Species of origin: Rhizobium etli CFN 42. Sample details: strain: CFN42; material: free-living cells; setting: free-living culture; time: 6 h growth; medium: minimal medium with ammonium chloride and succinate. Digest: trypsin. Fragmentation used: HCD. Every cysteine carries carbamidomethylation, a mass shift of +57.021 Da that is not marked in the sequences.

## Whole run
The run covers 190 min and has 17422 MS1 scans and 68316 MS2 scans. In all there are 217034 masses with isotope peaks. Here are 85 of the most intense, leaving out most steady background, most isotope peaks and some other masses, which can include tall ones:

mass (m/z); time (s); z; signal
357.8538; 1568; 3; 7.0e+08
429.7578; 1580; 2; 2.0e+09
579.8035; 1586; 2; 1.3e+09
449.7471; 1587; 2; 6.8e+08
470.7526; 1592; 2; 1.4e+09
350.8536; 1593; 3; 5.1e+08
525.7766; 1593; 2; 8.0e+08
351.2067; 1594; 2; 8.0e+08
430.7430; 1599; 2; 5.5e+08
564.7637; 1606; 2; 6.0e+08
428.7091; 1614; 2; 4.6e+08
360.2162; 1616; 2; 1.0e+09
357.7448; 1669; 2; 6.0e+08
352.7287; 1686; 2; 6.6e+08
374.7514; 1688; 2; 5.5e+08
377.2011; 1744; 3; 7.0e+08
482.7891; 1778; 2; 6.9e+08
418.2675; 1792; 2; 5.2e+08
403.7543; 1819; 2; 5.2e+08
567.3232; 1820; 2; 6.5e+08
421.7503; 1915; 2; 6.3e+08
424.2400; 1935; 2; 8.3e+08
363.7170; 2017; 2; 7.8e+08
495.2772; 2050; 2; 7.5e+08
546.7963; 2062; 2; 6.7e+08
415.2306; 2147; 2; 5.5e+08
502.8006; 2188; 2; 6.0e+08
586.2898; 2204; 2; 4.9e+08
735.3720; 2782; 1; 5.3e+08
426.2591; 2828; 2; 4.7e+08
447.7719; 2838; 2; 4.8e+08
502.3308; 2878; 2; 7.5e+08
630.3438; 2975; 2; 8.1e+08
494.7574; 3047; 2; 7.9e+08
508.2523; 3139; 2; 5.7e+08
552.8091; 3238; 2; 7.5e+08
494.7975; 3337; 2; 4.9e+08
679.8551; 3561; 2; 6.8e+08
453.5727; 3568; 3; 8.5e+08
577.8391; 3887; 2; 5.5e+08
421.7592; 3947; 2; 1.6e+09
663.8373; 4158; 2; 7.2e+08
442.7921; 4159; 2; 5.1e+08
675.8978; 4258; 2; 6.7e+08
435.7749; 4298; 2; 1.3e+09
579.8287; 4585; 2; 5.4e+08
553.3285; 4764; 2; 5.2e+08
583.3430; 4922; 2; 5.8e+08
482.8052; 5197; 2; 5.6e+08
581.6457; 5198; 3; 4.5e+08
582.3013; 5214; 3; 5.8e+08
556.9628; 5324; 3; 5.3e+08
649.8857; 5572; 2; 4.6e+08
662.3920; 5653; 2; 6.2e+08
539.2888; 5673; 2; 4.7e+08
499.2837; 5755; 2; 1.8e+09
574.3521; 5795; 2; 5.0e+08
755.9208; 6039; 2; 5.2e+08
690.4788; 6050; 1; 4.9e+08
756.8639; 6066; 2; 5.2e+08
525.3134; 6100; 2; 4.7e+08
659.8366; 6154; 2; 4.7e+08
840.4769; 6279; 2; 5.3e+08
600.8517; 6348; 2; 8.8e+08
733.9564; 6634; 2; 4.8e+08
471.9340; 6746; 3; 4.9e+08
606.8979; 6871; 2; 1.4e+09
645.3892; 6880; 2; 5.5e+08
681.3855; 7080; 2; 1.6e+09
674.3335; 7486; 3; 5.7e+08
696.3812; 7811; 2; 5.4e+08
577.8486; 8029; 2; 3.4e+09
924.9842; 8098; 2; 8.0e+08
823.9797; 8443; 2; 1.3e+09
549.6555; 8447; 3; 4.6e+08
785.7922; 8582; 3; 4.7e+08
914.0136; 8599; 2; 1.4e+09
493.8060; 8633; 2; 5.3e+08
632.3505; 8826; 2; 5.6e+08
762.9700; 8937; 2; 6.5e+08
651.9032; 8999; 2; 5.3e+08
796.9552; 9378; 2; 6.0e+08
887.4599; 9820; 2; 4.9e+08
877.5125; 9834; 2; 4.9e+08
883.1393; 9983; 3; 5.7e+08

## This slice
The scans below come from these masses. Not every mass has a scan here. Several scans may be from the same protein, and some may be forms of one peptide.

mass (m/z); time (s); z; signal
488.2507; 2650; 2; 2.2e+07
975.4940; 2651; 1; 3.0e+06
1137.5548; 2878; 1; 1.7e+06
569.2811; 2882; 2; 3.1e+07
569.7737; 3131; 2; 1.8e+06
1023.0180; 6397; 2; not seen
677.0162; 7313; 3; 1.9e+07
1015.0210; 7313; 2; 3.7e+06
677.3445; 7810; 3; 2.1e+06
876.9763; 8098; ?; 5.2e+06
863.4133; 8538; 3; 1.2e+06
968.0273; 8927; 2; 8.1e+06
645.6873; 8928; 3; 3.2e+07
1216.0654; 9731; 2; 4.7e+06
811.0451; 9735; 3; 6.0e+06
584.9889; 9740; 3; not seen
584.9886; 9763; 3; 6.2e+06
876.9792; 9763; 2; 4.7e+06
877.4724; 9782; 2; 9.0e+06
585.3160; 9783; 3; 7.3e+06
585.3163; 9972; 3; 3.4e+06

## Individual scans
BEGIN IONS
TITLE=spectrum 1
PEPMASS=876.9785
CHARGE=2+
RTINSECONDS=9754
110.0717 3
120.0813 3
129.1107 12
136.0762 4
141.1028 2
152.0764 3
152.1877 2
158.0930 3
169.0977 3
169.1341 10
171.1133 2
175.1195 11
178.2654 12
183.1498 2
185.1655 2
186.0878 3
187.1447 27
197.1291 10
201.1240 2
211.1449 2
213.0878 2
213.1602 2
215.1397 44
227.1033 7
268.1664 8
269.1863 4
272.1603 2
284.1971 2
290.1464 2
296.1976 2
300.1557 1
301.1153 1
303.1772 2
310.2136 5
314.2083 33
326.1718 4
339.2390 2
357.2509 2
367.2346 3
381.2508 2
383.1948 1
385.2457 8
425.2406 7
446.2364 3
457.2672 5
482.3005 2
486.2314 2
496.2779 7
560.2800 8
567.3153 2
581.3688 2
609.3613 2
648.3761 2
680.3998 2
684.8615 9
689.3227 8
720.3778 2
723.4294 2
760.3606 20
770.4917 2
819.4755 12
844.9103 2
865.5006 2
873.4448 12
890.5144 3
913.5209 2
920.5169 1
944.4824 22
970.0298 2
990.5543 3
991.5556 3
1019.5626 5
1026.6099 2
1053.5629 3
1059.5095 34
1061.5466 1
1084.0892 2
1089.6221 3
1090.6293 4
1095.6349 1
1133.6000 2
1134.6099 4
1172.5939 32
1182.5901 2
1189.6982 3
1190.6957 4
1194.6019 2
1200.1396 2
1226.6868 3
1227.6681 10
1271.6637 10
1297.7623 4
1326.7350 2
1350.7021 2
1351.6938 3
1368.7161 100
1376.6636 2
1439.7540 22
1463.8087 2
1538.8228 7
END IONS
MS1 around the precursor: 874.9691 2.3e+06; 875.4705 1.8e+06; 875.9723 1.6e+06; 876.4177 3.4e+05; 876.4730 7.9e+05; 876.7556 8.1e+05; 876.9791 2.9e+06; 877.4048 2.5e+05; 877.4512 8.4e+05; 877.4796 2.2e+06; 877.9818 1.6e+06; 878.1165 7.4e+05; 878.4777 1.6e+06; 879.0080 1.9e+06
Peptide matches:
1. TLVAPVIDALAENGVDR (0.99)
Source protein: Coproporphyrinogen-III oxidase (RHE_PD00300, Q8KLH9)
Ion assignments: 141.1028 [AP-CO internal], 158.0930 [y1-NH3], 169.0977 [AP internal], 171.1133 [VA internal], 175.1195 [y1], 185.1655 [LV-CO internal], 187.1447 [a2], 197.1291 [b2-H2O], 213.1602 [LV internal], 215.1397 [b2], 268.1664 [VAP internal], 284.1971 [LVA internal], 290.1464 [y2], 296.1976 [b3-H2O], 300.1557 [IDA internal], 301.1153 [ENG internal], 310.2136 [PVI internal], 314.2083 [b3], 357.2509 [a4], 367.2346 [b4-H2O], 381.2508 [LVAP internal], 385.2457 [b4], 425.2406 [PVID internal], 446.2364 [y4], 482.3005 [b5], 496.2779 [PVIDA internal], 560.2800 [y5], 581.3688 [b6], 609.3613 [PVIDAL internal], 684.8615 [y13²⁺], 689.3227 [y6], 720.3778 [y14²⁺], 760.3606 [y7], 873.4448 [y8], 944.4824 [y9], 1059.5095 [y10], 1172.5939 [y11], 1271.6637 [y12], 1350.7021 [y13-H2O], 1351.6938 [y13-NH3], 1368.7161 [y13], 1439.7540 [y14], 1463.8087 [b15], 1538.8228 [y15]

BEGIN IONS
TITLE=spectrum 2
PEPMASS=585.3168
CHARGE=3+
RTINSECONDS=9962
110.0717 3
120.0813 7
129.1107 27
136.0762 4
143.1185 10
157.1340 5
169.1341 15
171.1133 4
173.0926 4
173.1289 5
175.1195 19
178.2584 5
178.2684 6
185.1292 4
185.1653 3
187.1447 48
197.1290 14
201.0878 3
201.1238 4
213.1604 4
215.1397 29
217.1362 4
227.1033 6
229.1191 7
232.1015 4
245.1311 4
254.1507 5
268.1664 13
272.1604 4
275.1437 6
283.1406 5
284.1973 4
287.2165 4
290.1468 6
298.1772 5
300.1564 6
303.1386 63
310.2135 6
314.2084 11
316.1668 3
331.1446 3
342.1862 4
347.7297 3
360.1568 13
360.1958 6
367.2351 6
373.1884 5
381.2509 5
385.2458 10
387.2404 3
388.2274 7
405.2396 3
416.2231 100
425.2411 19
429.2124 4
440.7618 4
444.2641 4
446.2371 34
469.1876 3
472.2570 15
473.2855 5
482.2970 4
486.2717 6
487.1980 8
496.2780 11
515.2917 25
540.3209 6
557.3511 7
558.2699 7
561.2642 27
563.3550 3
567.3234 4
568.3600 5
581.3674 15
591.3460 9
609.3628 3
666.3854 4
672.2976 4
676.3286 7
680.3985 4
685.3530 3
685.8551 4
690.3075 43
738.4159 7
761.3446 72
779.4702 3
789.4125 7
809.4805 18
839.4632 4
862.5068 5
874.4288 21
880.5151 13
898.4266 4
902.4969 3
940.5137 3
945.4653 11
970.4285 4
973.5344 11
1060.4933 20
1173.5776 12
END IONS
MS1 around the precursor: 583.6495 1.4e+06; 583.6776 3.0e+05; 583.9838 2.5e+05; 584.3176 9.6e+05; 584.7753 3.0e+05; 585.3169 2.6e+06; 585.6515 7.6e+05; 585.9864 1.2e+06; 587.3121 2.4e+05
Against scan 1, this peptide measures about 0.99 Da heavier. Shared peaks include that scan's b2, b3, b4, b5, b6, y1, y2 and y4. Moved by the same mass: that scan's y5 to 561.2642, y6 to 690.3075, y7 to 761.3446, y8 to 874.4288, y9 to 945.4653.
Peptide matches:
1. TLVAPVIDALAEN[Deamidated]GVDR (0.99)
Source protein: Coproporphyrinogen-III oxidase (RHE_PD00300, Q8KLH9)
Ion assignments: 143.1185 [VA-CO internal], 157.1340 [AL-CO internal], 171.1133 [VA internal], 173.0926 [AE-CO internal], 175.1195 [y1], 185.1292 [AL internal], 185.1653 [LV-CO internal], 187.1447 [a2], 197.1290 [b2-H2O], 201.0878 [AE internal], 201.1238 [ID-CO internal], 213.1604 [LV internal], 215.1397 [b2], 229.1191 [ID internal], 268.1664 [VAP internal], 284.1973 [LVA internal], 290.1468 [y2], 300.1564 [IDA internal], 310.2135 [PVI internal], 314.2084 [b3], 367.2351 [b4-H2O], 381.2509 [LVAP internal], 385.2458 [b4], 425.2411 [PVID internal], 429.2124 [y4-NH3], 446.2371 [y4], 482.2970 [b5], 496.2780 [PVIDA internal], 561.2642 [y5], 563.3550 [b6-H2O], 581.3674 [b6], 609.3628 [PVIDAL internal], 672.2976 [y6-H2O], 685.3530 [y13²⁺], 685.8551 [y13²⁺ isotope], 690.3075 [y6], 761.3446 [y7], 809.4805 [b8], 862.5068 [b9-H2O], 874.4288 [y8], 880.5151 [b9], 945.4653 [y9], 1060.4933 [y10], 1173.5776 [y11]

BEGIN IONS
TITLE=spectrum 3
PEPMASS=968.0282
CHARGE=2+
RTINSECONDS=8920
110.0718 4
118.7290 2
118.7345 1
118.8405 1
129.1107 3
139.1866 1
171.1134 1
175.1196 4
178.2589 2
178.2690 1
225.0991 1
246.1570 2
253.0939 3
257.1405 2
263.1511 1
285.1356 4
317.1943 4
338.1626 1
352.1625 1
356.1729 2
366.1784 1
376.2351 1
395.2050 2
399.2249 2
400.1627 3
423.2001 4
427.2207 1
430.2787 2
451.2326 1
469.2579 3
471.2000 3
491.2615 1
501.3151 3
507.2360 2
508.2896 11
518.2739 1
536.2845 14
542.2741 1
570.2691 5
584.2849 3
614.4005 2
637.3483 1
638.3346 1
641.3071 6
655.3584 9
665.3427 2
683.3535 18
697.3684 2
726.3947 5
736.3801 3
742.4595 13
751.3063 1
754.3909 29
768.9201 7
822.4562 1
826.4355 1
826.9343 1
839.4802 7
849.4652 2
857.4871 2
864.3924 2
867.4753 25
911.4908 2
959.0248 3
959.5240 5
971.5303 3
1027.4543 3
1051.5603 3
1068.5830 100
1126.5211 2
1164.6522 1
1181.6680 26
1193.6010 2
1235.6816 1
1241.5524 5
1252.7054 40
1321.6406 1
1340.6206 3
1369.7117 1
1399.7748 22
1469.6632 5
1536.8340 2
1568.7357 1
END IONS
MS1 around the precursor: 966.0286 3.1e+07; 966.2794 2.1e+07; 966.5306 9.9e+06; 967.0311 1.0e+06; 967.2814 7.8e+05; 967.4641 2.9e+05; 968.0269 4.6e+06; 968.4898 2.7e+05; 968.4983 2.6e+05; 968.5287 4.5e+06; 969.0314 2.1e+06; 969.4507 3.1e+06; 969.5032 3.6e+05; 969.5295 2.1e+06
Peptide matches:
1. IGLDHFALPNDQLALAAR (0.99)
Source protein: Coproporphyrinogen-III oxidase (RHE_PD00300, Q8KLH9)
Ion assignments: 110.0718 [imm. H], 171.1134 [b2], 175.1196 [y1], 225.0991 [DH-CO internal], 246.1570 [y2], 253.0939 [DH internal], 257.1405 [HF-CO internal], 285.1356 [HF internal], 317.1943 [y3], 356.1729 [HFA internal], 366.1784 [LDH internal], 399.2249 [b4], 400.1627 [DHF internal], 423.2001 [GLDH internal], 430.2787 [y4], 469.2579 [HFAL internal], 471.2000 [DHFA internal], 501.3151 [y5], 508.2896 [a5], 518.2739 [b5-H2O], 536.2845 [b5], 614.4005 [y6], 655.3584 [a6], 665.3427 [b6-H2O], 683.3535 [b6], 726.3947 [a7], 736.3801 [b7-H2O], 742.4595 [y7], 754.3909 [b7], 768.9201 [y14²⁺], 826.4355 [y15²⁺], 826.9343 [y15²⁺ isotope], 839.4802 [y8-H2O], 849.4652 [b8-H2O], 857.4871 [y8], 867.4753 [b8], 911.4908 [y17²⁺], 959.0248 [p-H2O²⁺], 959.5240 [p-NH3²⁺], 971.5303 [y9], 1051.5603 [y10-NH3], 1068.5830 [y10], 1181.6680 [y11], 1193.6010 [b11], 1235.6816 [y12-NH3], 1252.7054 [y12], 1399.7748 [y13], 1536.8340 [y14]

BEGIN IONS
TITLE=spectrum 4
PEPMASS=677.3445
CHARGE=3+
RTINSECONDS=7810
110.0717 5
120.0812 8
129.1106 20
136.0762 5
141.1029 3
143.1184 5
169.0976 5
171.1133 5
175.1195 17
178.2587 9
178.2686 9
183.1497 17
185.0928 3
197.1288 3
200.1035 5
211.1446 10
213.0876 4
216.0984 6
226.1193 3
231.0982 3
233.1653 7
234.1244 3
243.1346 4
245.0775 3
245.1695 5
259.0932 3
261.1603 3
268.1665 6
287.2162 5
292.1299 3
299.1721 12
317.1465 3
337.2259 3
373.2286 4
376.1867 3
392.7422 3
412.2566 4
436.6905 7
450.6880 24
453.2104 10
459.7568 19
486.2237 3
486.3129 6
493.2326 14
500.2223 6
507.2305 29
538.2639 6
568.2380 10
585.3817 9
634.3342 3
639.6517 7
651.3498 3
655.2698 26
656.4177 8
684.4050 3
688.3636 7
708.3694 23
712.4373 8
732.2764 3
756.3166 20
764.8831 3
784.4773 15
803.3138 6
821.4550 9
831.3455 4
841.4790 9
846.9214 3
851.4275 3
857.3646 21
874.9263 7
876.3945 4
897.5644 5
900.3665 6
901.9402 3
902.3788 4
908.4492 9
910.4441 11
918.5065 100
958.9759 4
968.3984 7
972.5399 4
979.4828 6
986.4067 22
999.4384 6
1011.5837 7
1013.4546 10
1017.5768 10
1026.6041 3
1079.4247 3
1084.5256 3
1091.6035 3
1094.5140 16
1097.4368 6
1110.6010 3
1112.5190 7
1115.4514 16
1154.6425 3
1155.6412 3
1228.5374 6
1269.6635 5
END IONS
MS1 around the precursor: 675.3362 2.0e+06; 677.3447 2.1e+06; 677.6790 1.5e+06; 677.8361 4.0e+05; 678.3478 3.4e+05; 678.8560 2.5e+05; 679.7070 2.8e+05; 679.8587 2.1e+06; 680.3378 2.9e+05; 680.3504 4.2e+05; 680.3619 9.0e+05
Peptide matches:
1. LPAGYMQN[Deamidated]HVPLGLYAER (0.90)
2. LPAGYMQ[Deamidated]NHVPLGLYAER (0.05)
The site of the modification is ambiguous.
Source protein: Coproporphyrinogen-III oxidase (RHE_PD00300, Q8KLH9)
Ion assignments for the leading candidate: 110.0717 [imm. H], 136.0762 [imm. Y], 175.1195 [y1], 183.1497 [a2], 211.1446 [b2], 226.1193 [PAG internal], 268.1665 [PLG internal], 292.1299 [AGY internal], 459.7568 [y8²⁺], 507.2305 [b9²⁺], 538.2639 [y4], 639.6517 [y17³⁺], 651.3498 [y5], 708.3694 [y6], 764.8831 [y13²⁺], 821.4550 [y7], 874.9263 [y15²⁺], 876.3945 [b8], 901.9402 [y16-NH3²⁺], 910.4441 [y16²⁺], 918.5065 [y8], 958.9759 [y17²⁺], 1013.4546 [b9], 1017.5768 [y9], 1084.5256 [a10], 1094.5140 [b10-H2O], 1112.5190 [b10], 1154.6425 [y10], 1155.6412 [y10 isotope], 1269.6635 [y11]

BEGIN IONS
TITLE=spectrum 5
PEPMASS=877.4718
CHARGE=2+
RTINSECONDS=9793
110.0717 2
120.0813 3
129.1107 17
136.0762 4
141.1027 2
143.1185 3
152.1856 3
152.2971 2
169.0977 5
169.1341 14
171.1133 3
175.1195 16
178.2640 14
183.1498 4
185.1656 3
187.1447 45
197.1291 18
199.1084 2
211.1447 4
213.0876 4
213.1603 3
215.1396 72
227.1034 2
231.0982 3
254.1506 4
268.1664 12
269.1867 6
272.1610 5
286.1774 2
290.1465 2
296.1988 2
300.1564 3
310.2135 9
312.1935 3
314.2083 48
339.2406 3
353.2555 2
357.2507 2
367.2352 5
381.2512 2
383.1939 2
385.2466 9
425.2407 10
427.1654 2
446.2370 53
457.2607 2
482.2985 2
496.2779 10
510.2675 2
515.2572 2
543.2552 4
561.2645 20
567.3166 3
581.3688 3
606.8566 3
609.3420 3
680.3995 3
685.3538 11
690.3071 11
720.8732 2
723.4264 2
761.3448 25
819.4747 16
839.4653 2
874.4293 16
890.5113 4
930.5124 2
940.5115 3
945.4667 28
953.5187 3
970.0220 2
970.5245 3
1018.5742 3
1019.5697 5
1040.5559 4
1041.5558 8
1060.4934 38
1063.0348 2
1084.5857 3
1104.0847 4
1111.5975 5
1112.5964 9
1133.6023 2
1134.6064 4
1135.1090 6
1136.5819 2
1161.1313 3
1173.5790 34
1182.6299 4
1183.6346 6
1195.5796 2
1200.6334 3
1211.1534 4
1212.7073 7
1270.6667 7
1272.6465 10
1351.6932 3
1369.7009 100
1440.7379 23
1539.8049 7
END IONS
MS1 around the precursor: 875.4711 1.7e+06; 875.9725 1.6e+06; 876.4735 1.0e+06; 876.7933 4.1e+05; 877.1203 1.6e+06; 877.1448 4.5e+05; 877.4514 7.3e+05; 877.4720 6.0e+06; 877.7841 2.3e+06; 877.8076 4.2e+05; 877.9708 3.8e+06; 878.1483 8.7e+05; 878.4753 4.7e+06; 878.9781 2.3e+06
The same neutral mass as scan 2, at another charge, but 3 min earlier. The peaks in common include that scan's y5, y6, y7, y8, y9, y10, y11 and y13²⁺.
Peptide matches:
1. TLVAPVIDALAEN[Deamidated]GVDR (0.99)
Source protein: Coproporphyrinogen-III oxidase (RHE_PD00300, Q8KLH9)
Ion assignments: 141.1027 [AP-CO internal], 143.1185 [VA-CO internal], 169.0977 [AP internal], 171.1133 [VA internal], 175.1195 [y1], 185.1656 [LV-CO internal], 187.1447 [a2], 197.1291 [b2-H2O], 213.1603 [LV internal], 215.1396 [b2], 268.1664 [VAP internal], 290.1465 [y2], 296.1988 [b3-H2O], 300.1564 [IDA internal], 310.2135 [PVI internal], 314.2083 [b3], 357.2507 [a4], 367.2352 [b4-H2O], 381.2512 [LVAP internal], 385.2466 [b4], 425.2407 [PVID internal], 446.2370 [y4], 482.2985 [b5], 496.2779 [PVIDA internal], 543.2552 [y5-H2O], 561.2645 [y5], 581.3688 [b6], 685.3538 [y13²⁺], 690.3071 [y6], 720.8732 [y14²⁺], 761.3448 [y7], 874.4293 [y8], 945.4667 [y9], 1060.4934 [y10], 1173.5790 [y11], 1272.6465 [y12], 1351.6932 [y13-H2O], 1369.7009 [y13], 1440.7379 [y14], 1539.8049 [y15]

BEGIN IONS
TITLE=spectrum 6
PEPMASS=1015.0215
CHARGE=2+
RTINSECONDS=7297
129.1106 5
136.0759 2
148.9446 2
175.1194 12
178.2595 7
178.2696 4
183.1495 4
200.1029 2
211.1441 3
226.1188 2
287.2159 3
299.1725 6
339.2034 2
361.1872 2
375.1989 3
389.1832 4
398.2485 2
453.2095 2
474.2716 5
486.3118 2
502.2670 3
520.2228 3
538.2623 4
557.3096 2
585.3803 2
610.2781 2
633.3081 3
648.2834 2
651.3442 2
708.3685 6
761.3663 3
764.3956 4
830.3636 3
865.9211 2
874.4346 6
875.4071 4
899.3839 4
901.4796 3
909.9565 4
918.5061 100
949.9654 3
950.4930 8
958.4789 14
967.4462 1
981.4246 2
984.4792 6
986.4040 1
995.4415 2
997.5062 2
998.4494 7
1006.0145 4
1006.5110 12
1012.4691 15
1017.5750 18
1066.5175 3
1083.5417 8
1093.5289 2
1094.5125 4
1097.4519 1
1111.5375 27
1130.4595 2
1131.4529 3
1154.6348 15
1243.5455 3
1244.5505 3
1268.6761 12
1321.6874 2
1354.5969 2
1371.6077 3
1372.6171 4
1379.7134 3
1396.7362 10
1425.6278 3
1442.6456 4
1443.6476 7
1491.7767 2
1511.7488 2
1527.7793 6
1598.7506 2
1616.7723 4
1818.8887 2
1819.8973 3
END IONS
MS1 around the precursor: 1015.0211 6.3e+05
Against scan 4, this peptide measures about 0.98 Da lighter. Recurring here: scan 4's b2, y1, y4, y5, y6, y8, y9 and y10. Shifted by that mass, divided by the ion's charge: scan 4's b8 to 875.4071, b9 to 1012.4691, b10 to 1111.5375, y11 to 1268.6761, y13²⁺ to 764.3956.
Peptide matches:
1. LPAGYMQNHVPLGLYAER (0.99)
Source protein: Coproporphyrinogen-III oxidase (RHE_PD00300, Q8KLH9)
Ion assignments: 136.0759 [imm. Y], 175.1194 [y1], 183.1495 [a2], 211.1441 [b2], 226.1188 [PAG internal], 339.2034 [b4], 375.1989 [y3], 389.1832 [PAGY internal], 474.2716 [a5], 502.2670 [b5], 520.2228 [PAGYM internal], 538.2623 [y4], 633.3081 [b6], 648.2834 [PAGYMQ internal], 651.3442 [y5], 708.3685 [y6], 761.3663 [b7], 764.3956 [y13²⁺], 865.9211 [y15-NH3²⁺], 874.4346 [y15²⁺], 875.4071 [b8], 901.4796 [y8-NH3], 909.9565 [y16²⁺], 918.5061 [y8], 949.9654 [y17-NH3²⁺], 958.4789 [y17²⁺], 984.4792 [a9], 995.4415 [b9-NH3], 1006.0145 [p-H2O²⁺], 1006.5110 [p-NH3²⁺], 1012.4691 [b9], 1017.5750 [y9], 1083.5417 [a10], 1093.5289 [b10-H2O], 1094.5125 [b10-NH3], 1111.5375 [b10], 1154.6348 [y10], 1268.6761 [y11], 1379.7134 [y12-NH3], 1396.7362 [y12], 1491.7767 [b14], 1527.7793 [y13], 1818.8887 [y16], 1819.8973 [y16 isotope]

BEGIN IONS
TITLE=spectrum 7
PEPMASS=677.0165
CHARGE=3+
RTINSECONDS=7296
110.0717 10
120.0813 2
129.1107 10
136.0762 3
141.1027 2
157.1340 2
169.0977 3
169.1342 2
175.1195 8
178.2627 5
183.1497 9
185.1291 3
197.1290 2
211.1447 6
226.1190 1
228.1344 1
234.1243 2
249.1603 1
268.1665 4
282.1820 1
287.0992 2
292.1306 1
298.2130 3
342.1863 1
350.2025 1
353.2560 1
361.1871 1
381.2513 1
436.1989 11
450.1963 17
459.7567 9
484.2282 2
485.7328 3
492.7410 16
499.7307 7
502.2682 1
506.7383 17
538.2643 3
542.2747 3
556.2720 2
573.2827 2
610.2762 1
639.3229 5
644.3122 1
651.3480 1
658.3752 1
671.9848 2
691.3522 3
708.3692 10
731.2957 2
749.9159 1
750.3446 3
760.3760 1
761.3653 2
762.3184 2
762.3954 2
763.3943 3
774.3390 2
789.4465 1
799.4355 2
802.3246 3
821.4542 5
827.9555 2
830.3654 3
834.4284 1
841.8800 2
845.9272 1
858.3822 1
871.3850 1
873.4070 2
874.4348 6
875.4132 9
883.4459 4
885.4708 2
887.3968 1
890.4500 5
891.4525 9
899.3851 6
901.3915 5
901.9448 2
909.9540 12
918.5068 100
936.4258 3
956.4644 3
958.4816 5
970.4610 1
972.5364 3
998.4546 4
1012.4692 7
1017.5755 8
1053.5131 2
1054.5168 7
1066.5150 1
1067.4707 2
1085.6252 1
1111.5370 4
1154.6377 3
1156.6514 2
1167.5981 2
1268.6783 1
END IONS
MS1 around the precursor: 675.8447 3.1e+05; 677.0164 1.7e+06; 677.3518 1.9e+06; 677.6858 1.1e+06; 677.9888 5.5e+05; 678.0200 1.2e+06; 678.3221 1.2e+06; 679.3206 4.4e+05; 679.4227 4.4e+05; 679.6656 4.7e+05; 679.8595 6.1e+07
Same neutral mass as scan 6, in a different charge state and at about the same time. Recurring here: that scan's y6, y8, y9, y10, y11, y15²⁺, y16²⁺ and y17²⁺.
Peptide matches:
1. LPAGYMQNHVPLGLYAER (0.99)
Source protein: Coproporphyrinogen-III oxidase (RHE_PD00300, Q8KLH9)
Ion assignments: 110.0717 [imm. H], 136.0762 [imm. Y], 141.1027 [PA-CO internal], 169.0977 [PA internal], 169.1342 [VP-CO internal], 175.1195 [y1], 183.1497 [a2], 197.1290 [VP internal], 211.1447 [b2], 226.1190 [PAG internal], 268.1665 [PLG internal], 282.1820 [b3], 292.1306 [AGY internal], 381.2513 [PLGL internal], 459.7567 [y8²⁺], 502.2682 [b5], 506.7383 [b9²⁺], 538.2643 [y4], 556.2720 [b10²⁺], 639.3229 [y17³⁺], 651.3480 [y5], 708.3692 [y6], 761.3653 [b7], 821.4542 [y7], 845.9272 [y14²⁺], 858.3822 [b8-NH3], 874.4348 [y15²⁺], 875.4132 [b8], 909.9540 [y16²⁺], 918.5068 [y8], 958.4816 [y17²⁺], 1012.4692 [b9], 1017.5755 [y9], 1111.5370 [b10], 1154.6377 [y10], 1268.6783 [y11]
Looks chimeric with: ALLYGAAGWTATR [z=2] - 185.1291 [b2], 298.2130 [b3], 691.3522 [y6], 762.3954 [y7], 890.4500 [y9], 1053.5131 [y10]

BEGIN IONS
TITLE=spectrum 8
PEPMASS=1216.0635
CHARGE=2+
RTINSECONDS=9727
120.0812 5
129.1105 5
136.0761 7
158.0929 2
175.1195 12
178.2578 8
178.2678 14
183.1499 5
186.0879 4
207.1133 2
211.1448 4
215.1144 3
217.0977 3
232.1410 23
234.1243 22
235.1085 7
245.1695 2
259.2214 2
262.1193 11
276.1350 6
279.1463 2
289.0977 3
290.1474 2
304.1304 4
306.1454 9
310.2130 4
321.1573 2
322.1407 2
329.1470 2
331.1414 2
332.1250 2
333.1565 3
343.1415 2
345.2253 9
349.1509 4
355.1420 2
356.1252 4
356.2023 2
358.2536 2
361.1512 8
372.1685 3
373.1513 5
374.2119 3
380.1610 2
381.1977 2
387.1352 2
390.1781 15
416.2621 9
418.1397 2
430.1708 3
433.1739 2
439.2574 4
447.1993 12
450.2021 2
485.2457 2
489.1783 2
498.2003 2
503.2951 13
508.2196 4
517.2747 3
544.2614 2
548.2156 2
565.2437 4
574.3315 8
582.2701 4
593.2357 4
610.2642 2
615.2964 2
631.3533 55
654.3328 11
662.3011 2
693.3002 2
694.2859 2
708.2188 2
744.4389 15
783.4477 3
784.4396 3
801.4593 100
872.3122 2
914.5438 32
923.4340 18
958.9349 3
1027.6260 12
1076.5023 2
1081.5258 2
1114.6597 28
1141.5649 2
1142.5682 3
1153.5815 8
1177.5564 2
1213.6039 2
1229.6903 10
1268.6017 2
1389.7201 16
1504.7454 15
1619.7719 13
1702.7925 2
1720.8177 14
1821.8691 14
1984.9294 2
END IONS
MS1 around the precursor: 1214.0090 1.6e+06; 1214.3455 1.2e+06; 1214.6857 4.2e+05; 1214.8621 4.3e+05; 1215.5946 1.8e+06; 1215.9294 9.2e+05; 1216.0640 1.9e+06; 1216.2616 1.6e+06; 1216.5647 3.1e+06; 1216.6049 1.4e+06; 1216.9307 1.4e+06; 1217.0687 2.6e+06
Peptide matches:
1. NFQGYTTDDCDSLIGLGASAIGR (0.99)
Source protein: Coproporphyrinogen-III oxidase (RHE_PD00300, Q8KLH9)
Ion assignments: 120.0812 [imm. F], 136.0761 [imm. Y], 158.0929 [y1-NH3], 175.1195 [y1], 186.0879 [QG internal], 215.1144 [y2-NH3], 232.1410 [y2], 234.1243 [a2], 262.1193 [b2], 276.1350 [FQ internal], 304.1304 [GYT-H2O internal], 322.1407 [GYT internal], 333.1565 [FQG internal], 345.2253 [y3], 349.1509 [QGY internal], 372.1685 [b3-H2O], 373.1513 [b3-NH3], 390.1781 [b3], 416.2621 [y4], 430.1708 [b4-NH3], 447.1993 [b4], 450.2021 [QGYT internal], 503.2951 [y5], 574.3315 [y6], 582.2701 [a5], 593.2357 [b5-NH3], 610.2642 [b5], 631.3533 [y7], 693.3002 [b6-H2O], 694.2859 [b6-NH3], 744.4389 [y8], 783.4477 [y9-H2O], 784.4396 [y9-NH3], 801.4593 [y9], 914.5438 [y10], 1027.6260 [y11], 1076.5023 [y21-H2O²⁺], 1114.6597 [y12], 1229.6903 [y13], 1389.7201 [y14], 1504.7454 [y15], 1619.7719 [y16], 1720.8177 [y17], 1821.8691 [y18], 1984.9294 [y19]

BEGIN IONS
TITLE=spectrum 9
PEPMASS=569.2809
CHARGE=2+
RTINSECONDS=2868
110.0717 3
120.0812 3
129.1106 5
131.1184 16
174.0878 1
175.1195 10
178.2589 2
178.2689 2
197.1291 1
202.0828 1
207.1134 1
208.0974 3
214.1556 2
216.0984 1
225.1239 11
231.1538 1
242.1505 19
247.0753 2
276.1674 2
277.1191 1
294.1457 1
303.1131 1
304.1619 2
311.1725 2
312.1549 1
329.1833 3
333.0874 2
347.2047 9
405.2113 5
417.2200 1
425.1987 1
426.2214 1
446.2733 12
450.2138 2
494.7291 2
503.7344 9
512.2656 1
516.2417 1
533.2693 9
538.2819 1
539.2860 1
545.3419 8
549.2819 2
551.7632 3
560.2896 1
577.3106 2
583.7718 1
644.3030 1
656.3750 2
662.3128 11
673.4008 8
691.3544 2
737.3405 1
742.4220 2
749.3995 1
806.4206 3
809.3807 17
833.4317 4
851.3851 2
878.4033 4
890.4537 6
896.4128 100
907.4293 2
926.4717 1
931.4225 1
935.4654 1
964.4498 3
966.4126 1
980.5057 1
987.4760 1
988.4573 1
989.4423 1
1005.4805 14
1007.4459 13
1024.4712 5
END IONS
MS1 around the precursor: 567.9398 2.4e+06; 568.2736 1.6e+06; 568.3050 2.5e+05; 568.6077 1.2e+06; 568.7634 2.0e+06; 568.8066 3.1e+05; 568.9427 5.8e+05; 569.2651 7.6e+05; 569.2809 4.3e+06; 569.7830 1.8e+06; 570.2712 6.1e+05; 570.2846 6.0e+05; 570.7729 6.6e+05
Peptide matches:
1. LQSFEQTER (0.99)
Source protein: Coproporphyrinogen-III oxidase (RHE_PD00300, Q8KLH9)
Ion assignments: 120.0812 [imm. F], 175.1195 [y1], 214.1556 [a2], 216.0984 [QS internal], 225.1239 [b2-NH3], 242.1505 [b2], 277.1191 [FE internal], 304.1619 [y2], 311.1725 [b3-H2O], 312.1549 [b3-NH3], 329.1833 [b3], 405.2113 [y3], 503.7344 [y8-H2O²⁺], 516.2417 [y4-NH3], 533.2693 [y4], 644.3030 [y5-H2O], 662.3128 [y5], 809.3807 [y6], 878.4033 [y7-H2O], 896.4128 [y7], 1007.4459 [y8-NH3], 1024.4712 [y8]
Looks chimeric with: MDGCQVVATR [z=2] - 247.0753 [b2], 276.1674 [y2], 347.2047 [y3], 446.2733 [y4], 545.3419 [y5], 673.4008 [y6], 833.4317 [y7], 890.4537 [y8], 1005.4805 [y9]

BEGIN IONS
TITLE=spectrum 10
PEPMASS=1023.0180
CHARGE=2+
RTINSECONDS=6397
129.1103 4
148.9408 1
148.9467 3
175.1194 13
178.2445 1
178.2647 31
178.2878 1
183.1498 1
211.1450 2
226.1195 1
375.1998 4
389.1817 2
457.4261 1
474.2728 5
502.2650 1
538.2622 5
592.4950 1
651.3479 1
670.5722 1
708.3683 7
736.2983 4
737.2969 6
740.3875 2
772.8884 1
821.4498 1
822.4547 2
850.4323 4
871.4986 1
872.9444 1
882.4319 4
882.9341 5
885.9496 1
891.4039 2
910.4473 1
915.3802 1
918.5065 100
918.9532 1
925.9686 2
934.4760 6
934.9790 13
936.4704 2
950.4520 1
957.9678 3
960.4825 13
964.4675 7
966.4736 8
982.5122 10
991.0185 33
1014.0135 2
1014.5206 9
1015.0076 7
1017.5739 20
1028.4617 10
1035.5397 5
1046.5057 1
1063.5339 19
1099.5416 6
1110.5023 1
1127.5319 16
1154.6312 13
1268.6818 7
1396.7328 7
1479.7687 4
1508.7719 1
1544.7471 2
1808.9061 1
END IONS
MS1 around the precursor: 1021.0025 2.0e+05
Relative to scan 6, the neutral mass is about 15.99 Da heavier. The peaks in common include scan 6's y4, y5, y6, y8, y9, y10, y11 and y12. Shifted by that mass, divided by the ion's charge: that scan's b8 to 891.4039, b9 to 1028.4617, b10 to 1127.5319, y15²⁺ to 882.4319, y17²⁺ to 966.4736.
Peptide matches:
1. LPAGYM[Oxidation]QNHVPLGLYAER (0.99)
Source protein: Coproporphyrinogen-III oxidase (RHE_PD00300, Q8KLH9)
Ion assignments: 175.1194 [y1], 183.1498 [a2], 211.1450 [b2], 226.1195 [PAG internal], 375.1998 [y3], 389.1817 [PAGY internal], 474.2728 [a5], 502.2650 [b5], 538.2622 [y4], 651.3479 [y5], 708.3683 [y6], 821.4498 [y7], 850.4323 [y15-CH4SO²⁺], 882.4319 [y15²⁺], 882.9341 [y15²⁺ isotope], 891.4039 [b8], 918.5065 [y8], 934.4760 [y17-CH4SO²⁺], 957.9678 [y17-NH3²⁺], 964.4675 [b9-CH4SO], 966.4736 [y17²⁺], 991.0185 [p-CH4SO²⁺], 1014.0135 [p-H2O²⁺], 1017.5739 [y9], 1028.4617 [b9], 1063.5339 [b10-CH4SO], 1099.5416 [a10], 1110.5023 [b10-NH3], 1127.5319 [b10], 1154.6312 [y10], 1268.6818 [y11], 1396.7328 [y12], 1479.7687 [y13-CH4SO]

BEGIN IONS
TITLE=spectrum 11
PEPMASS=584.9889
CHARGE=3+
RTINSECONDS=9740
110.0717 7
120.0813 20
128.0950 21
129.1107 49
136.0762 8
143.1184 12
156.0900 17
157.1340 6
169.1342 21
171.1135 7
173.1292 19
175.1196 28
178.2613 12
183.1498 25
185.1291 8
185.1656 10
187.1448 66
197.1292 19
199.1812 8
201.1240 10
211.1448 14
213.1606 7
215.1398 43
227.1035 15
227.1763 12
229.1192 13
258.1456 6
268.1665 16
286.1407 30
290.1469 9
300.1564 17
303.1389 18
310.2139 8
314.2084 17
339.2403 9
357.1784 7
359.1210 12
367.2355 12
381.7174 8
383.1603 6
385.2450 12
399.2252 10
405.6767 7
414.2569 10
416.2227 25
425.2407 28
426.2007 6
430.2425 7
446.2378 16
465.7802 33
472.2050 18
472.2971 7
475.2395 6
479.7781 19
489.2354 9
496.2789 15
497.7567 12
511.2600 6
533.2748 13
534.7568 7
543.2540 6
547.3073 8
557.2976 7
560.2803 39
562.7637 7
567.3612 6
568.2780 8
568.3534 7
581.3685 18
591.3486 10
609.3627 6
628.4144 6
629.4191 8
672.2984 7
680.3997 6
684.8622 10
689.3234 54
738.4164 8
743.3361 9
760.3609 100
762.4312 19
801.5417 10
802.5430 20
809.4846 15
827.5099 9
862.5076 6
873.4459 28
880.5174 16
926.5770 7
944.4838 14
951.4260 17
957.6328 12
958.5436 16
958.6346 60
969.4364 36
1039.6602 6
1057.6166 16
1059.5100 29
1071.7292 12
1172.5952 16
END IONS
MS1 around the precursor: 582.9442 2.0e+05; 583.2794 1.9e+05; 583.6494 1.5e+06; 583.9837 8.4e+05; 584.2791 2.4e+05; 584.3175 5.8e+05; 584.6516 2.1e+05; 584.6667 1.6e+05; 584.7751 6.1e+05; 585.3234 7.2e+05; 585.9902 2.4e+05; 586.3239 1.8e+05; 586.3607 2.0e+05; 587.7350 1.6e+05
Same neutral mass as scan 1, in a different charge state and at about the same time. Recurring here: scan 1's y5, y6, y7, y8, y9, y10, y11 and y13²⁺.
Peptide matches:
1. TLVAPVIDALAENGVDR (0.99)
Source protein: Coproporphyrinogen-III oxidase (RHE_PD00300, Q8KLH9)
Ion assignments: 175.1196 [y1], 187.1448 [a2], 197.1292 [b2-H2O], 215.1398 [b2], 268.1665 [VAP internal], 290.1469 [y2], 300.1564 [IDA internal], 310.2139 [PVI internal], 314.2084 [b3], 367.2355 [b4-H2O], 385.2450 [b4], 399.2252 [VIDA internal], 425.2407 [PVID internal], 446.2378 [y4], 496.2789 [PVIDA internal], 543.2540 [y5-NH3], 560.2803 [y5], 581.3685 [b6], 609.3627 [PVIDAL internal], 672.2984 [y6-NH3], 684.8622 [y13²⁺], 689.3234 [y6], 743.3361 [y7-NH3], 760.3609 [y7], 809.4846 [b8], 862.5076 [b9-H2O], 873.4459 [y8], 880.5174 [b9], 944.4838 [y9], 1059.5100 [y10], 1172.5952 [y11]

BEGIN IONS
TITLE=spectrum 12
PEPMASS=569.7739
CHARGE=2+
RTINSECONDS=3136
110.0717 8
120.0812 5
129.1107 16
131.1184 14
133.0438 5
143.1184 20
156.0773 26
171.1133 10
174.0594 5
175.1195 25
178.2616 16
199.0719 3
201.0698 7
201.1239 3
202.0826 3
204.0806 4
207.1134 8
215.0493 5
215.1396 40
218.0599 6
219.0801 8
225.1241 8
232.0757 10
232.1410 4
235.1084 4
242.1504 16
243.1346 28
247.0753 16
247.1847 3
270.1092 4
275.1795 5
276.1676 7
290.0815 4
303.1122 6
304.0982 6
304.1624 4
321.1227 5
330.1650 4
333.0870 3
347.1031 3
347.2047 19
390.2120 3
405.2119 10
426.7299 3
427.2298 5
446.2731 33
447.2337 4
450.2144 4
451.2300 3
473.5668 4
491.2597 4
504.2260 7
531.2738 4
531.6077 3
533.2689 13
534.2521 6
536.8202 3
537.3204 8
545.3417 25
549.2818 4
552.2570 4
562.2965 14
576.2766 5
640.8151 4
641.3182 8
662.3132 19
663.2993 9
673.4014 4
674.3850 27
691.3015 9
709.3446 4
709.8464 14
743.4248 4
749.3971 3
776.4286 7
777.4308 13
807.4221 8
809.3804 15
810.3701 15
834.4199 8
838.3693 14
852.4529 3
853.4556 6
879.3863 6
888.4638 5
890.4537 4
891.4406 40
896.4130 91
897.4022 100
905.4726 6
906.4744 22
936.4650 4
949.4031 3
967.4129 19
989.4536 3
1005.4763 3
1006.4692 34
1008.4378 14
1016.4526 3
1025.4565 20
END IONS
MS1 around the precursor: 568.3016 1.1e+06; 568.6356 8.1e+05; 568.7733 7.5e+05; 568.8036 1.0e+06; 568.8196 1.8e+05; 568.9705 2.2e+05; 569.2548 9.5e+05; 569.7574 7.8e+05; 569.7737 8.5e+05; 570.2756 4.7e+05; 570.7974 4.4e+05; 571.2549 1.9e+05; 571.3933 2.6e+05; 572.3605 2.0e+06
Compared with scan 9, this peptide measures about 0.99 Da heavier. Shared peaks include that scan's y1, y2, y3, y4, y5, y6 and y7. Shifted by that mass: that scan's b2 to 243.1346, b3 to 330.1650, y8 to 1025.4565.
Peptide matches:
1. LQ[Deamidated]SFEQTER (0.70)
2. LQSFEQ[Deamidated]TER (0.10)
The site of the modification is ambiguous.
Source protein: Coproporphyrinogen-III oxidase (RHE_PD00300, Q8KLH9), if the peptide is right
Ion assignments for the leading candidate: 120.0812 [imm. F], 175.1195 [y1], 215.1396 [a2], 225.1241 [b2-H2O], 243.1346 [b2], 304.1624 [y2], 330.1650 [b3], 405.2119 [y3], 504.2260 [y8-H2O²⁺], 533.2689 [y4], 662.3132 [y5], 809.3804 [y6], 879.3863 [y7-NH3], 896.4130 [y7], 1008.4378 [y8-NH3], 1025.4565 [y8]

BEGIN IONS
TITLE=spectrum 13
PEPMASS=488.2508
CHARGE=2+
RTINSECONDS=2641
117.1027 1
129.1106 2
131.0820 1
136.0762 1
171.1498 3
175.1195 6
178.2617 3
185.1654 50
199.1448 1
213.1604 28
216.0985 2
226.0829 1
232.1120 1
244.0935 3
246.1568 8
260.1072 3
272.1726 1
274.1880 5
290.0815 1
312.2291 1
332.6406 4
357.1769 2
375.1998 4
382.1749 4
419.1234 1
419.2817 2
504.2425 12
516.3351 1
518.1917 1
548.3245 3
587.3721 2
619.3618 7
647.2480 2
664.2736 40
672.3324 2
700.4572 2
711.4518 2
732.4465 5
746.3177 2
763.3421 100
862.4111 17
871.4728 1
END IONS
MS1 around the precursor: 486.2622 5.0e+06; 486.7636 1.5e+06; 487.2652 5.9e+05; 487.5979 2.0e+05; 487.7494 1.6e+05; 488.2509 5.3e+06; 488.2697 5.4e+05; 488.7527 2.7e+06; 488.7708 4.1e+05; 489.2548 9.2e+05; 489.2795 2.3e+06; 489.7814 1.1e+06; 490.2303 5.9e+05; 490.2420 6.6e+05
Peptide matches:
1. IVVCEEAR (0.99)
Source protein: Coproporphyrinogen-III oxidase (RHE_PD00300, Q8KLH9)
Ion assignments: 171.1498 [VV-CO internal], 175.1195 [y1], 185.1654 [a2], 199.1448 [VV internal], 213.1604 [b2], 232.1120 [VC-CO internal], 246.1568 [y2], 260.1072 [VC internal], 290.0815 [CE internal], 312.2291 [b3], 332.6406 [y5²⁺], 375.1998 [y3], 382.1749 [y6²⁺], 419.1234 [CEE internal], 504.2425 [y4], 518.1917 [VCEE internal], 647.2480 [y5-NH3], 664.2736 [y5], 746.3177 [y6-NH3], 763.3421 [y6], 862.4111 [y7]

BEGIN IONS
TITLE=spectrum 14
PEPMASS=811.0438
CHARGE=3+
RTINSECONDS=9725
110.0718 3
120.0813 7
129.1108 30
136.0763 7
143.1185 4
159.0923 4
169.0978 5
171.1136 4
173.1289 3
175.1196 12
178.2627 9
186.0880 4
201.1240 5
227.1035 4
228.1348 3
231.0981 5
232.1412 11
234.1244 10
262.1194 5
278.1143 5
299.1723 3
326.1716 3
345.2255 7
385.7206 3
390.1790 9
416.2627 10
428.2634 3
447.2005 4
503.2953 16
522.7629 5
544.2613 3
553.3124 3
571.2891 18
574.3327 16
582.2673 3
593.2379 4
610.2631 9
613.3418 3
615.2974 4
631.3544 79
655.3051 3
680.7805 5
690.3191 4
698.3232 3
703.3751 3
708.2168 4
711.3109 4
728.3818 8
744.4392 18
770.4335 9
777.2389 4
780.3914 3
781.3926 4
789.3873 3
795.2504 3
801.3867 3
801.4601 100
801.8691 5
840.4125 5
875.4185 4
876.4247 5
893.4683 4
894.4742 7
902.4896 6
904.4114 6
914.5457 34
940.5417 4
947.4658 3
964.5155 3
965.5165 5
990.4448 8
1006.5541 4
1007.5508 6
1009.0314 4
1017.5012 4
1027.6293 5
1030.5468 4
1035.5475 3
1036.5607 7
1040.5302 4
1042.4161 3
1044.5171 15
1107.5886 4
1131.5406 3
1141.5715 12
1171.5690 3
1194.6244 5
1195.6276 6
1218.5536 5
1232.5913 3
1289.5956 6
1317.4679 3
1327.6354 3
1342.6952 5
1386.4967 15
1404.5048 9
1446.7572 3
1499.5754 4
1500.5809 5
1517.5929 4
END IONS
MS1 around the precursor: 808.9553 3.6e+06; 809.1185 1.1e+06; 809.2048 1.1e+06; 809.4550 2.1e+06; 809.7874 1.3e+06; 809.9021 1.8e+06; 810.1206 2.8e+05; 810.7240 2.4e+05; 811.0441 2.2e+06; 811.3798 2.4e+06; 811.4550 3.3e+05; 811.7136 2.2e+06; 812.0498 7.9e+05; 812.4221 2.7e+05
Same neutral mass as scan 8, at another charge and at about the same time. Shared peaks include that scan's y4, y5, y6, y7, y8, y9, y10 and y11.
Peptide matches:
1. NFQGYTTDDCDSLIGLGASAIGR (0.99)
Source protein: Coproporphyrinogen-III oxidase (RHE_PD00300, Q8KLH9)
Ion assignments: 120.0813 [imm. F], 136.0763 [imm. Y], 143.1185 [IG-CO internal], 171.1136 [IG internal], 173.1289 [SL-CO internal], 175.1196 [y1], 186.0880 [QG internal], 201.1240 [SL internal], 228.1348 [GLG internal], 232.1412 [y2], 234.1244 [a2], 262.1194 [b2], 299.1723 [GLGA internal], 345.2255 [y3], 390.1790 [b3], 416.2627 [y4], 447.2005 [b4], 503.2953 [y5], 574.3327 [y6], 582.2673 [a5], 593.2379 [b5-NH3], 610.2631 [b5], 613.3418 [y7-H2O], 631.3544 [y7], 711.3109 [b6], 744.4392 [y8], 801.3867 [y16-H2O²⁺], 801.4601 [y9], 914.5457 [y10], 1027.6293 [y11], 1042.4161 [b9], 1317.4679 [b11], 1386.4967 [b12-H2O], 1404.5048 [b12], 1499.5754 [b13-H2O], 1500.5809 [b13-H2O isotope], 1517.5929 [b13]

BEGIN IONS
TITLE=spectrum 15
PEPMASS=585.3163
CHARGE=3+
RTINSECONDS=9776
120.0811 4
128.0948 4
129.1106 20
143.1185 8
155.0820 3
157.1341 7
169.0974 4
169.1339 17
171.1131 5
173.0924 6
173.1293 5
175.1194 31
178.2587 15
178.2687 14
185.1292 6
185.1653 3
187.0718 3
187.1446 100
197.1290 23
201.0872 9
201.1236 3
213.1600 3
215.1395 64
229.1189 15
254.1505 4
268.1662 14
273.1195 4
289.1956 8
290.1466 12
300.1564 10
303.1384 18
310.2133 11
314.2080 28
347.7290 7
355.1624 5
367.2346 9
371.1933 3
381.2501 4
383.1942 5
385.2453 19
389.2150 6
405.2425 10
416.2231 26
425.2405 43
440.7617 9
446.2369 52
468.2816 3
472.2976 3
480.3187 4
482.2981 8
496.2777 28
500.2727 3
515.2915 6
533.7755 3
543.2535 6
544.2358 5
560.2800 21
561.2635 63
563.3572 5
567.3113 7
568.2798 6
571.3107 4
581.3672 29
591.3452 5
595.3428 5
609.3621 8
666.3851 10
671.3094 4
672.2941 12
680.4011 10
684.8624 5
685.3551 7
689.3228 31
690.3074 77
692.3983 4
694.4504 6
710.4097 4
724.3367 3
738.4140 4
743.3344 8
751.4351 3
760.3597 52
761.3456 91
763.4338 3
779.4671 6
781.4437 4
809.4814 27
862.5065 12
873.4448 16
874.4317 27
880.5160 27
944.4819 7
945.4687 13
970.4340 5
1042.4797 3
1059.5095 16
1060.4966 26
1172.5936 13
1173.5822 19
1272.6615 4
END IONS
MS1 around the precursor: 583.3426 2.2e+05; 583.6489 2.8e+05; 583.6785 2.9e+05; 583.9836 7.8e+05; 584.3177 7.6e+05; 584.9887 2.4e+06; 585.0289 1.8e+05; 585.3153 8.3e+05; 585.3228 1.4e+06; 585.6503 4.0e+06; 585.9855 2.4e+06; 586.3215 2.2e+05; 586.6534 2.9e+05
Same precursor as scan 2, but 3 min earlier. The peaks in common include that scan's y5, y6, y7, y8, y9, y10, y11 and y13²⁺.
Peptide matches:
1. TLVAPVIDALAEN[Deamidated]GVDR (0.98)
Source protein: Coproporphyrinogen-III oxidase (RHE_PD00300, Q8KLH9)
Ion assignments: 143.1185 [VA-CO internal], 157.1341 [AL-CO internal], 169.0974 [AP internal], 171.1131 [VA internal], 173.0924 [AE-CO internal], 175.1194 [y1], 185.1292 [AL internal], 185.1653 [LV-CO internal], 187.0718 [DA internal], 187.1446 [a2], 197.1290 [b2-H2O], 201.0872 [AE internal], 201.1236 [ID-CO internal], 213.1600 [LV internal], 215.1395 [b2], 229.1189 [ID internal], 268.1662 [VAP internal], 273.1195 [y2-NH3], 290.1466 [y2], 300.1564 [IDA internal], 310.2133 [PVI internal], 314.2080 [b3], 367.2346 [b4-H2O], 371.1933 [DALA internal], 381.2501 [LVAP internal], 385.2453 [b4], 389.2150 [y3], 425.2405 [PVID internal], 446.2369 [y4], 482.2981 [b5], 496.2777 [PVIDA internal], 543.2535 [y5-H2O], 544.2358 [y5-NH3], 561.2635 [y5], 563.3572 [b6-H2O], 581.3672 [b6], 609.3621 [PVIDAL internal], 672.2941 [y6-H2O], 685.3551 [y13²⁺], 690.3074 [y6], 694.4504 [b7], 743.3344 [y7-H2O], 761.3456 [y7], 809.4814 [b8], 862.5065 [b9-H2O], 874.4317 [y8], 880.5160 [b9], 945.4687 [y9], 1042.4797 [y10-H2O], 1060.4966 [y10], 1173.5822 [y11]

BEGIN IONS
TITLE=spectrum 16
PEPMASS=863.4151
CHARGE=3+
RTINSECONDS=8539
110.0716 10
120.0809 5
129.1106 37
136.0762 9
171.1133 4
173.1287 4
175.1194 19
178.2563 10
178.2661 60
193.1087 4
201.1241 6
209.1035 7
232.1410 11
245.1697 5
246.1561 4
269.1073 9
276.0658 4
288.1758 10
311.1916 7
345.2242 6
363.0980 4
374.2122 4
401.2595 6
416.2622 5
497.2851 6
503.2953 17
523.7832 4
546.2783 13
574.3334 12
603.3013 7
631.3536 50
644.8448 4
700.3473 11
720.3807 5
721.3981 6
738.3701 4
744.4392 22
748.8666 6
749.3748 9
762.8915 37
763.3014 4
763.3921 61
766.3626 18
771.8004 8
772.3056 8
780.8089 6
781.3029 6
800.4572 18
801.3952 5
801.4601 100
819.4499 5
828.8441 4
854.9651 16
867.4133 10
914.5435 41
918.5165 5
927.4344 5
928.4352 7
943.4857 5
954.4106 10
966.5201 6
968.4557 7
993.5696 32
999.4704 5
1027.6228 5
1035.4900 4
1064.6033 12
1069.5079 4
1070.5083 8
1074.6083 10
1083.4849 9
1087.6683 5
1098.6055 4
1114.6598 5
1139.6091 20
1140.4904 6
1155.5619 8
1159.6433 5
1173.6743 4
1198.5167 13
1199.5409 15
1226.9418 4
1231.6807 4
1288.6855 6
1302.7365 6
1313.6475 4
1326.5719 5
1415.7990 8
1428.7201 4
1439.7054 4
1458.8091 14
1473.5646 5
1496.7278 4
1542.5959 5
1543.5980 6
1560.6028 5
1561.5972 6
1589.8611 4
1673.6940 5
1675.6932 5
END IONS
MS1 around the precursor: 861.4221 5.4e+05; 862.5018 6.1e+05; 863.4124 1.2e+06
Peptide matches:
1. RNFQGYTTDDCDSLIGLGASAIGR picked at isotope +1 (0.99)
Source protein: Coproporphyrinogen-III oxidase (RHE_PD00300, Q8KLH9)
Ion assignments: 120.0809 [imm. F], 136.0762 [imm. Y], 171.1133 [IG internal], 173.1287 [SL-CO internal], 175.1194 [y1], 201.1241 [SL internal], 232.1410 [y2], 276.0658 [DC internal], 345.2242 [y3], 363.0980 [CDS internal], 416.2622 [y4], 503.2953 [y5], 546.2783 [b4], 574.3334 [y6], 603.3013 [b5], 631.3536 [y7], 738.3701 [a6], 744.4392 [y8], 766.3626 [b6], 771.8004 [b13-H2O²⁺], 772.3056 [b13-H2O²⁺ isotope], 780.8089 [b13²⁺], 801.4601 [y9], 828.8441 [b14-NH3²⁺], 867.4133 [b7], 914.5435 [y10], 968.4557 [b8], 1027.6228 [y11], 1083.4849 [b9], 1114.6598 [y12], 1198.5167 [b10], 1473.5646 [b12], 1542.5959 [b13-H2O], 1543.5980 [b13-H2O isotope], 1560.6028 [b13], 1561.5972 [b13 isotope], 1673.6940 [b14]

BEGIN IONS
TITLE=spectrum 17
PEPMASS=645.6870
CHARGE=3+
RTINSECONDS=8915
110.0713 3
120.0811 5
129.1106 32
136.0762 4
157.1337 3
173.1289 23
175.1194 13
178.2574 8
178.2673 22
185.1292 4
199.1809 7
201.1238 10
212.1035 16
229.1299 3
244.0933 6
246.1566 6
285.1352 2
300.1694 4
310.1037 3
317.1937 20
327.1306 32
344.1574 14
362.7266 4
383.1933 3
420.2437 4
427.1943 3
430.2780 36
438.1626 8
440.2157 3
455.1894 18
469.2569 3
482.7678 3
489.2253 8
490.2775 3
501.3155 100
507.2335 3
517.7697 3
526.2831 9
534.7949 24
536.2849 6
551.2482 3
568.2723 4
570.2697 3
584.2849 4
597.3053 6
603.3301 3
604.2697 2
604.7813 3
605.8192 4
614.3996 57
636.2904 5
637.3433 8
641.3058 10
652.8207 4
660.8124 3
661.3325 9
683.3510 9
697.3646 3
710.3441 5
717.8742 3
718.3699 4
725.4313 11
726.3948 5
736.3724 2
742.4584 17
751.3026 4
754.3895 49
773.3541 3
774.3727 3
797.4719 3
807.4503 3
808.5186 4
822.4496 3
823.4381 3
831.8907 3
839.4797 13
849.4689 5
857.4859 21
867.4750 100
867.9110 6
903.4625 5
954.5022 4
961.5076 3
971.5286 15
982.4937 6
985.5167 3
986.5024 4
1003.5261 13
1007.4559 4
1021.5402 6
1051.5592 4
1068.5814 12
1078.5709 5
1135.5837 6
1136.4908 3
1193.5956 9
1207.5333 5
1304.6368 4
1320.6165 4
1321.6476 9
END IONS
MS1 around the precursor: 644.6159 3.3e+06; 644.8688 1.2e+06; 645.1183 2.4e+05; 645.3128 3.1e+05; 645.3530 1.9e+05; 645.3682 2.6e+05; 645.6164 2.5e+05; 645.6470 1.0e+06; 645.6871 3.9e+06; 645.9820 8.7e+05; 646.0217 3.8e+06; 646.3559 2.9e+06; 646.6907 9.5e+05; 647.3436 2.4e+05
Same neutral mass as scan 3, at another charge and at about the same time. The peaks in common include that scan's y3, y4, y5, y6, y7, y8, y9 and y10.
Peptide matches:
1. IGLDHFALPNDQLALAAR (0.99)
Source protein: Coproporphyrinogen-III oxidase (RHE_PD00300, Q8KLH9)
Ion assignments: 110.0713 [imm. H], 120.0811 [imm. F], 157.1337 [AL-CO internal], 175.1194 [y1], 185.1292 [AL internal], 212.1035 [PN internal], 229.1299 [y2-NH3], 244.0933 [DQ internal], 246.1566 [y2], 285.1352 [HF internal], 300.1694 [y3-NH3], 317.1937 [y3], 327.1306 [PND internal], 420.2437 [y8-H2O²⁺], 430.2780 [y4], 440.2157 [LPND internal], 455.1894 [PNDQ internal], 469.2569 [HFAL internal], 482.7678 [b9²⁺], 501.3155 [y5], 526.2831 [y10-NH3²⁺], 534.7949 [y10²⁺], 536.2849 [b5], 568.2723 [PNDQL internal], 597.3053 [b11²⁺], 614.3996 [y6], 652.8207 [b12-NH3²⁺], 661.3325 [b12²⁺], 683.3510 [b6], 717.8742 [b13²⁺], 718.3699 [b13²⁺ isotope], 725.4313 [y7-NH3], 726.3948 [a7], 736.3724 [b7-H2O], 742.4584 [y7], 754.3895 [b7], 839.4797 [y8-H2O], 849.4689 [b8-H2O], 857.4859 [y8], 867.4750 [b8], 954.5022 [y9-NH3], 971.5286 [y9], 1051.5592 [y10-NH3], 1068.5814 [y10], 1078.5709 [b10], 1193.5956 [b11], 1304.6368 [b12-NH3], 1321.6476 [b12]

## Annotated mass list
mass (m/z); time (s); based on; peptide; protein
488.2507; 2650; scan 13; IVVCEEAR; Coproporphyrinogen-III oxidase (Q8KLH9)
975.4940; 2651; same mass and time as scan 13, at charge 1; IVVCEEAR; Coproporphyrinogen-III oxidase (Q8KLH9)
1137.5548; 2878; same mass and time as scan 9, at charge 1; LQSFEQTER; Coproporphyrinogen-III oxidase (Q8KLH9)
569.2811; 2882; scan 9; LQSFEQTER; Coproporphyrinogen-III oxidase (Q8KLH9)
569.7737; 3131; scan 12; LQ[Deamidated]SFEQTER (uncertain); Coproporphyrinogen-III oxidase (Q8KLH9), if the peptide is right
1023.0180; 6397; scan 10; LPAGYM[Oxidation]QNHVPLGLYAER; Coproporphyrinogen-III oxidase (Q8KLH9)
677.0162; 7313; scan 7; LPAGYMQNHVPLGLYAER; Coproporphyrinogen-III oxidase (Q8KLH9)
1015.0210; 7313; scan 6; LPAGYMQNHVPLGLYAER; Coproporphyrinogen-III oxidase (Q8KLH9)
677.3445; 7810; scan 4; LPAGYMQN[Deamidated]HVPLGLYAER (site uncertain); Coproporphyrinogen-III oxidase (Q8KLH9)
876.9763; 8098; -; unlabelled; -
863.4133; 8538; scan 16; RNFQGYTTDDCDSLIGLGASAIGR picked at isotope +1; Coproporphyrinogen-III oxidase (Q8KLH9)
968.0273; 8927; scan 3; IGLDHFALPNDQLALAAR; Coproporphyrinogen-III oxidase (Q8KLH9)
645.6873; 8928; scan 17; IGLDHFALPNDQLALAAR; Coproporphyrinogen-III oxidase (Q8KLH9)
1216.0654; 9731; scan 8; NFQGYTTDDCDSLIGLGASAIGR; Coproporphyrinogen-III oxidase (Q8KLH9)
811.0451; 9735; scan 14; NFQGYTTDDCDSLIGLGASAIGR; Coproporphyrinogen-III oxidase (Q8KLH9)
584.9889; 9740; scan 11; TLVAPVIDALAENGVDR; Coproporphyrinogen-III oxidase (Q8KLH9)
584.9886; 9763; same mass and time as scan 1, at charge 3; TLVAPVIDALAENGVDR; Coproporphyrinogen-III oxidase (Q8KLH9)
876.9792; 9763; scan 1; TLVAPVIDALAENGVDR; Coproporphyrinogen-III oxidase (Q8KLH9)
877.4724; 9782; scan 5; TLVAPVIDALAEN[Deamidated]GVDR; Coproporphyrinogen-III oxidase (Q8KLH9)
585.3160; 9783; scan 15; TLVAPVIDALAEN[Deamidated]GVDR; Coproporphyrinogen-III oxidase (Q8KLH9)
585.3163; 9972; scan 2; TLVAPVIDALAEN[Deamidated]GVDR; Coproporphyrinogen-III oxidase (Q8KLH9)

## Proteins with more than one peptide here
- Scans 1, 2, 3, 4, 5, 6, 7, 8, 9, 10, 11, 13, 14, 15, 16 and 17: 7 peptides of Coproporphyrinogen-III oxidase (RHE_PD00300, Q8KLH9). These scans cover residues 146-162, 181-189, 281-298, 304-345 and 418-425 of its 450 residues. Scan 12 may belong here too.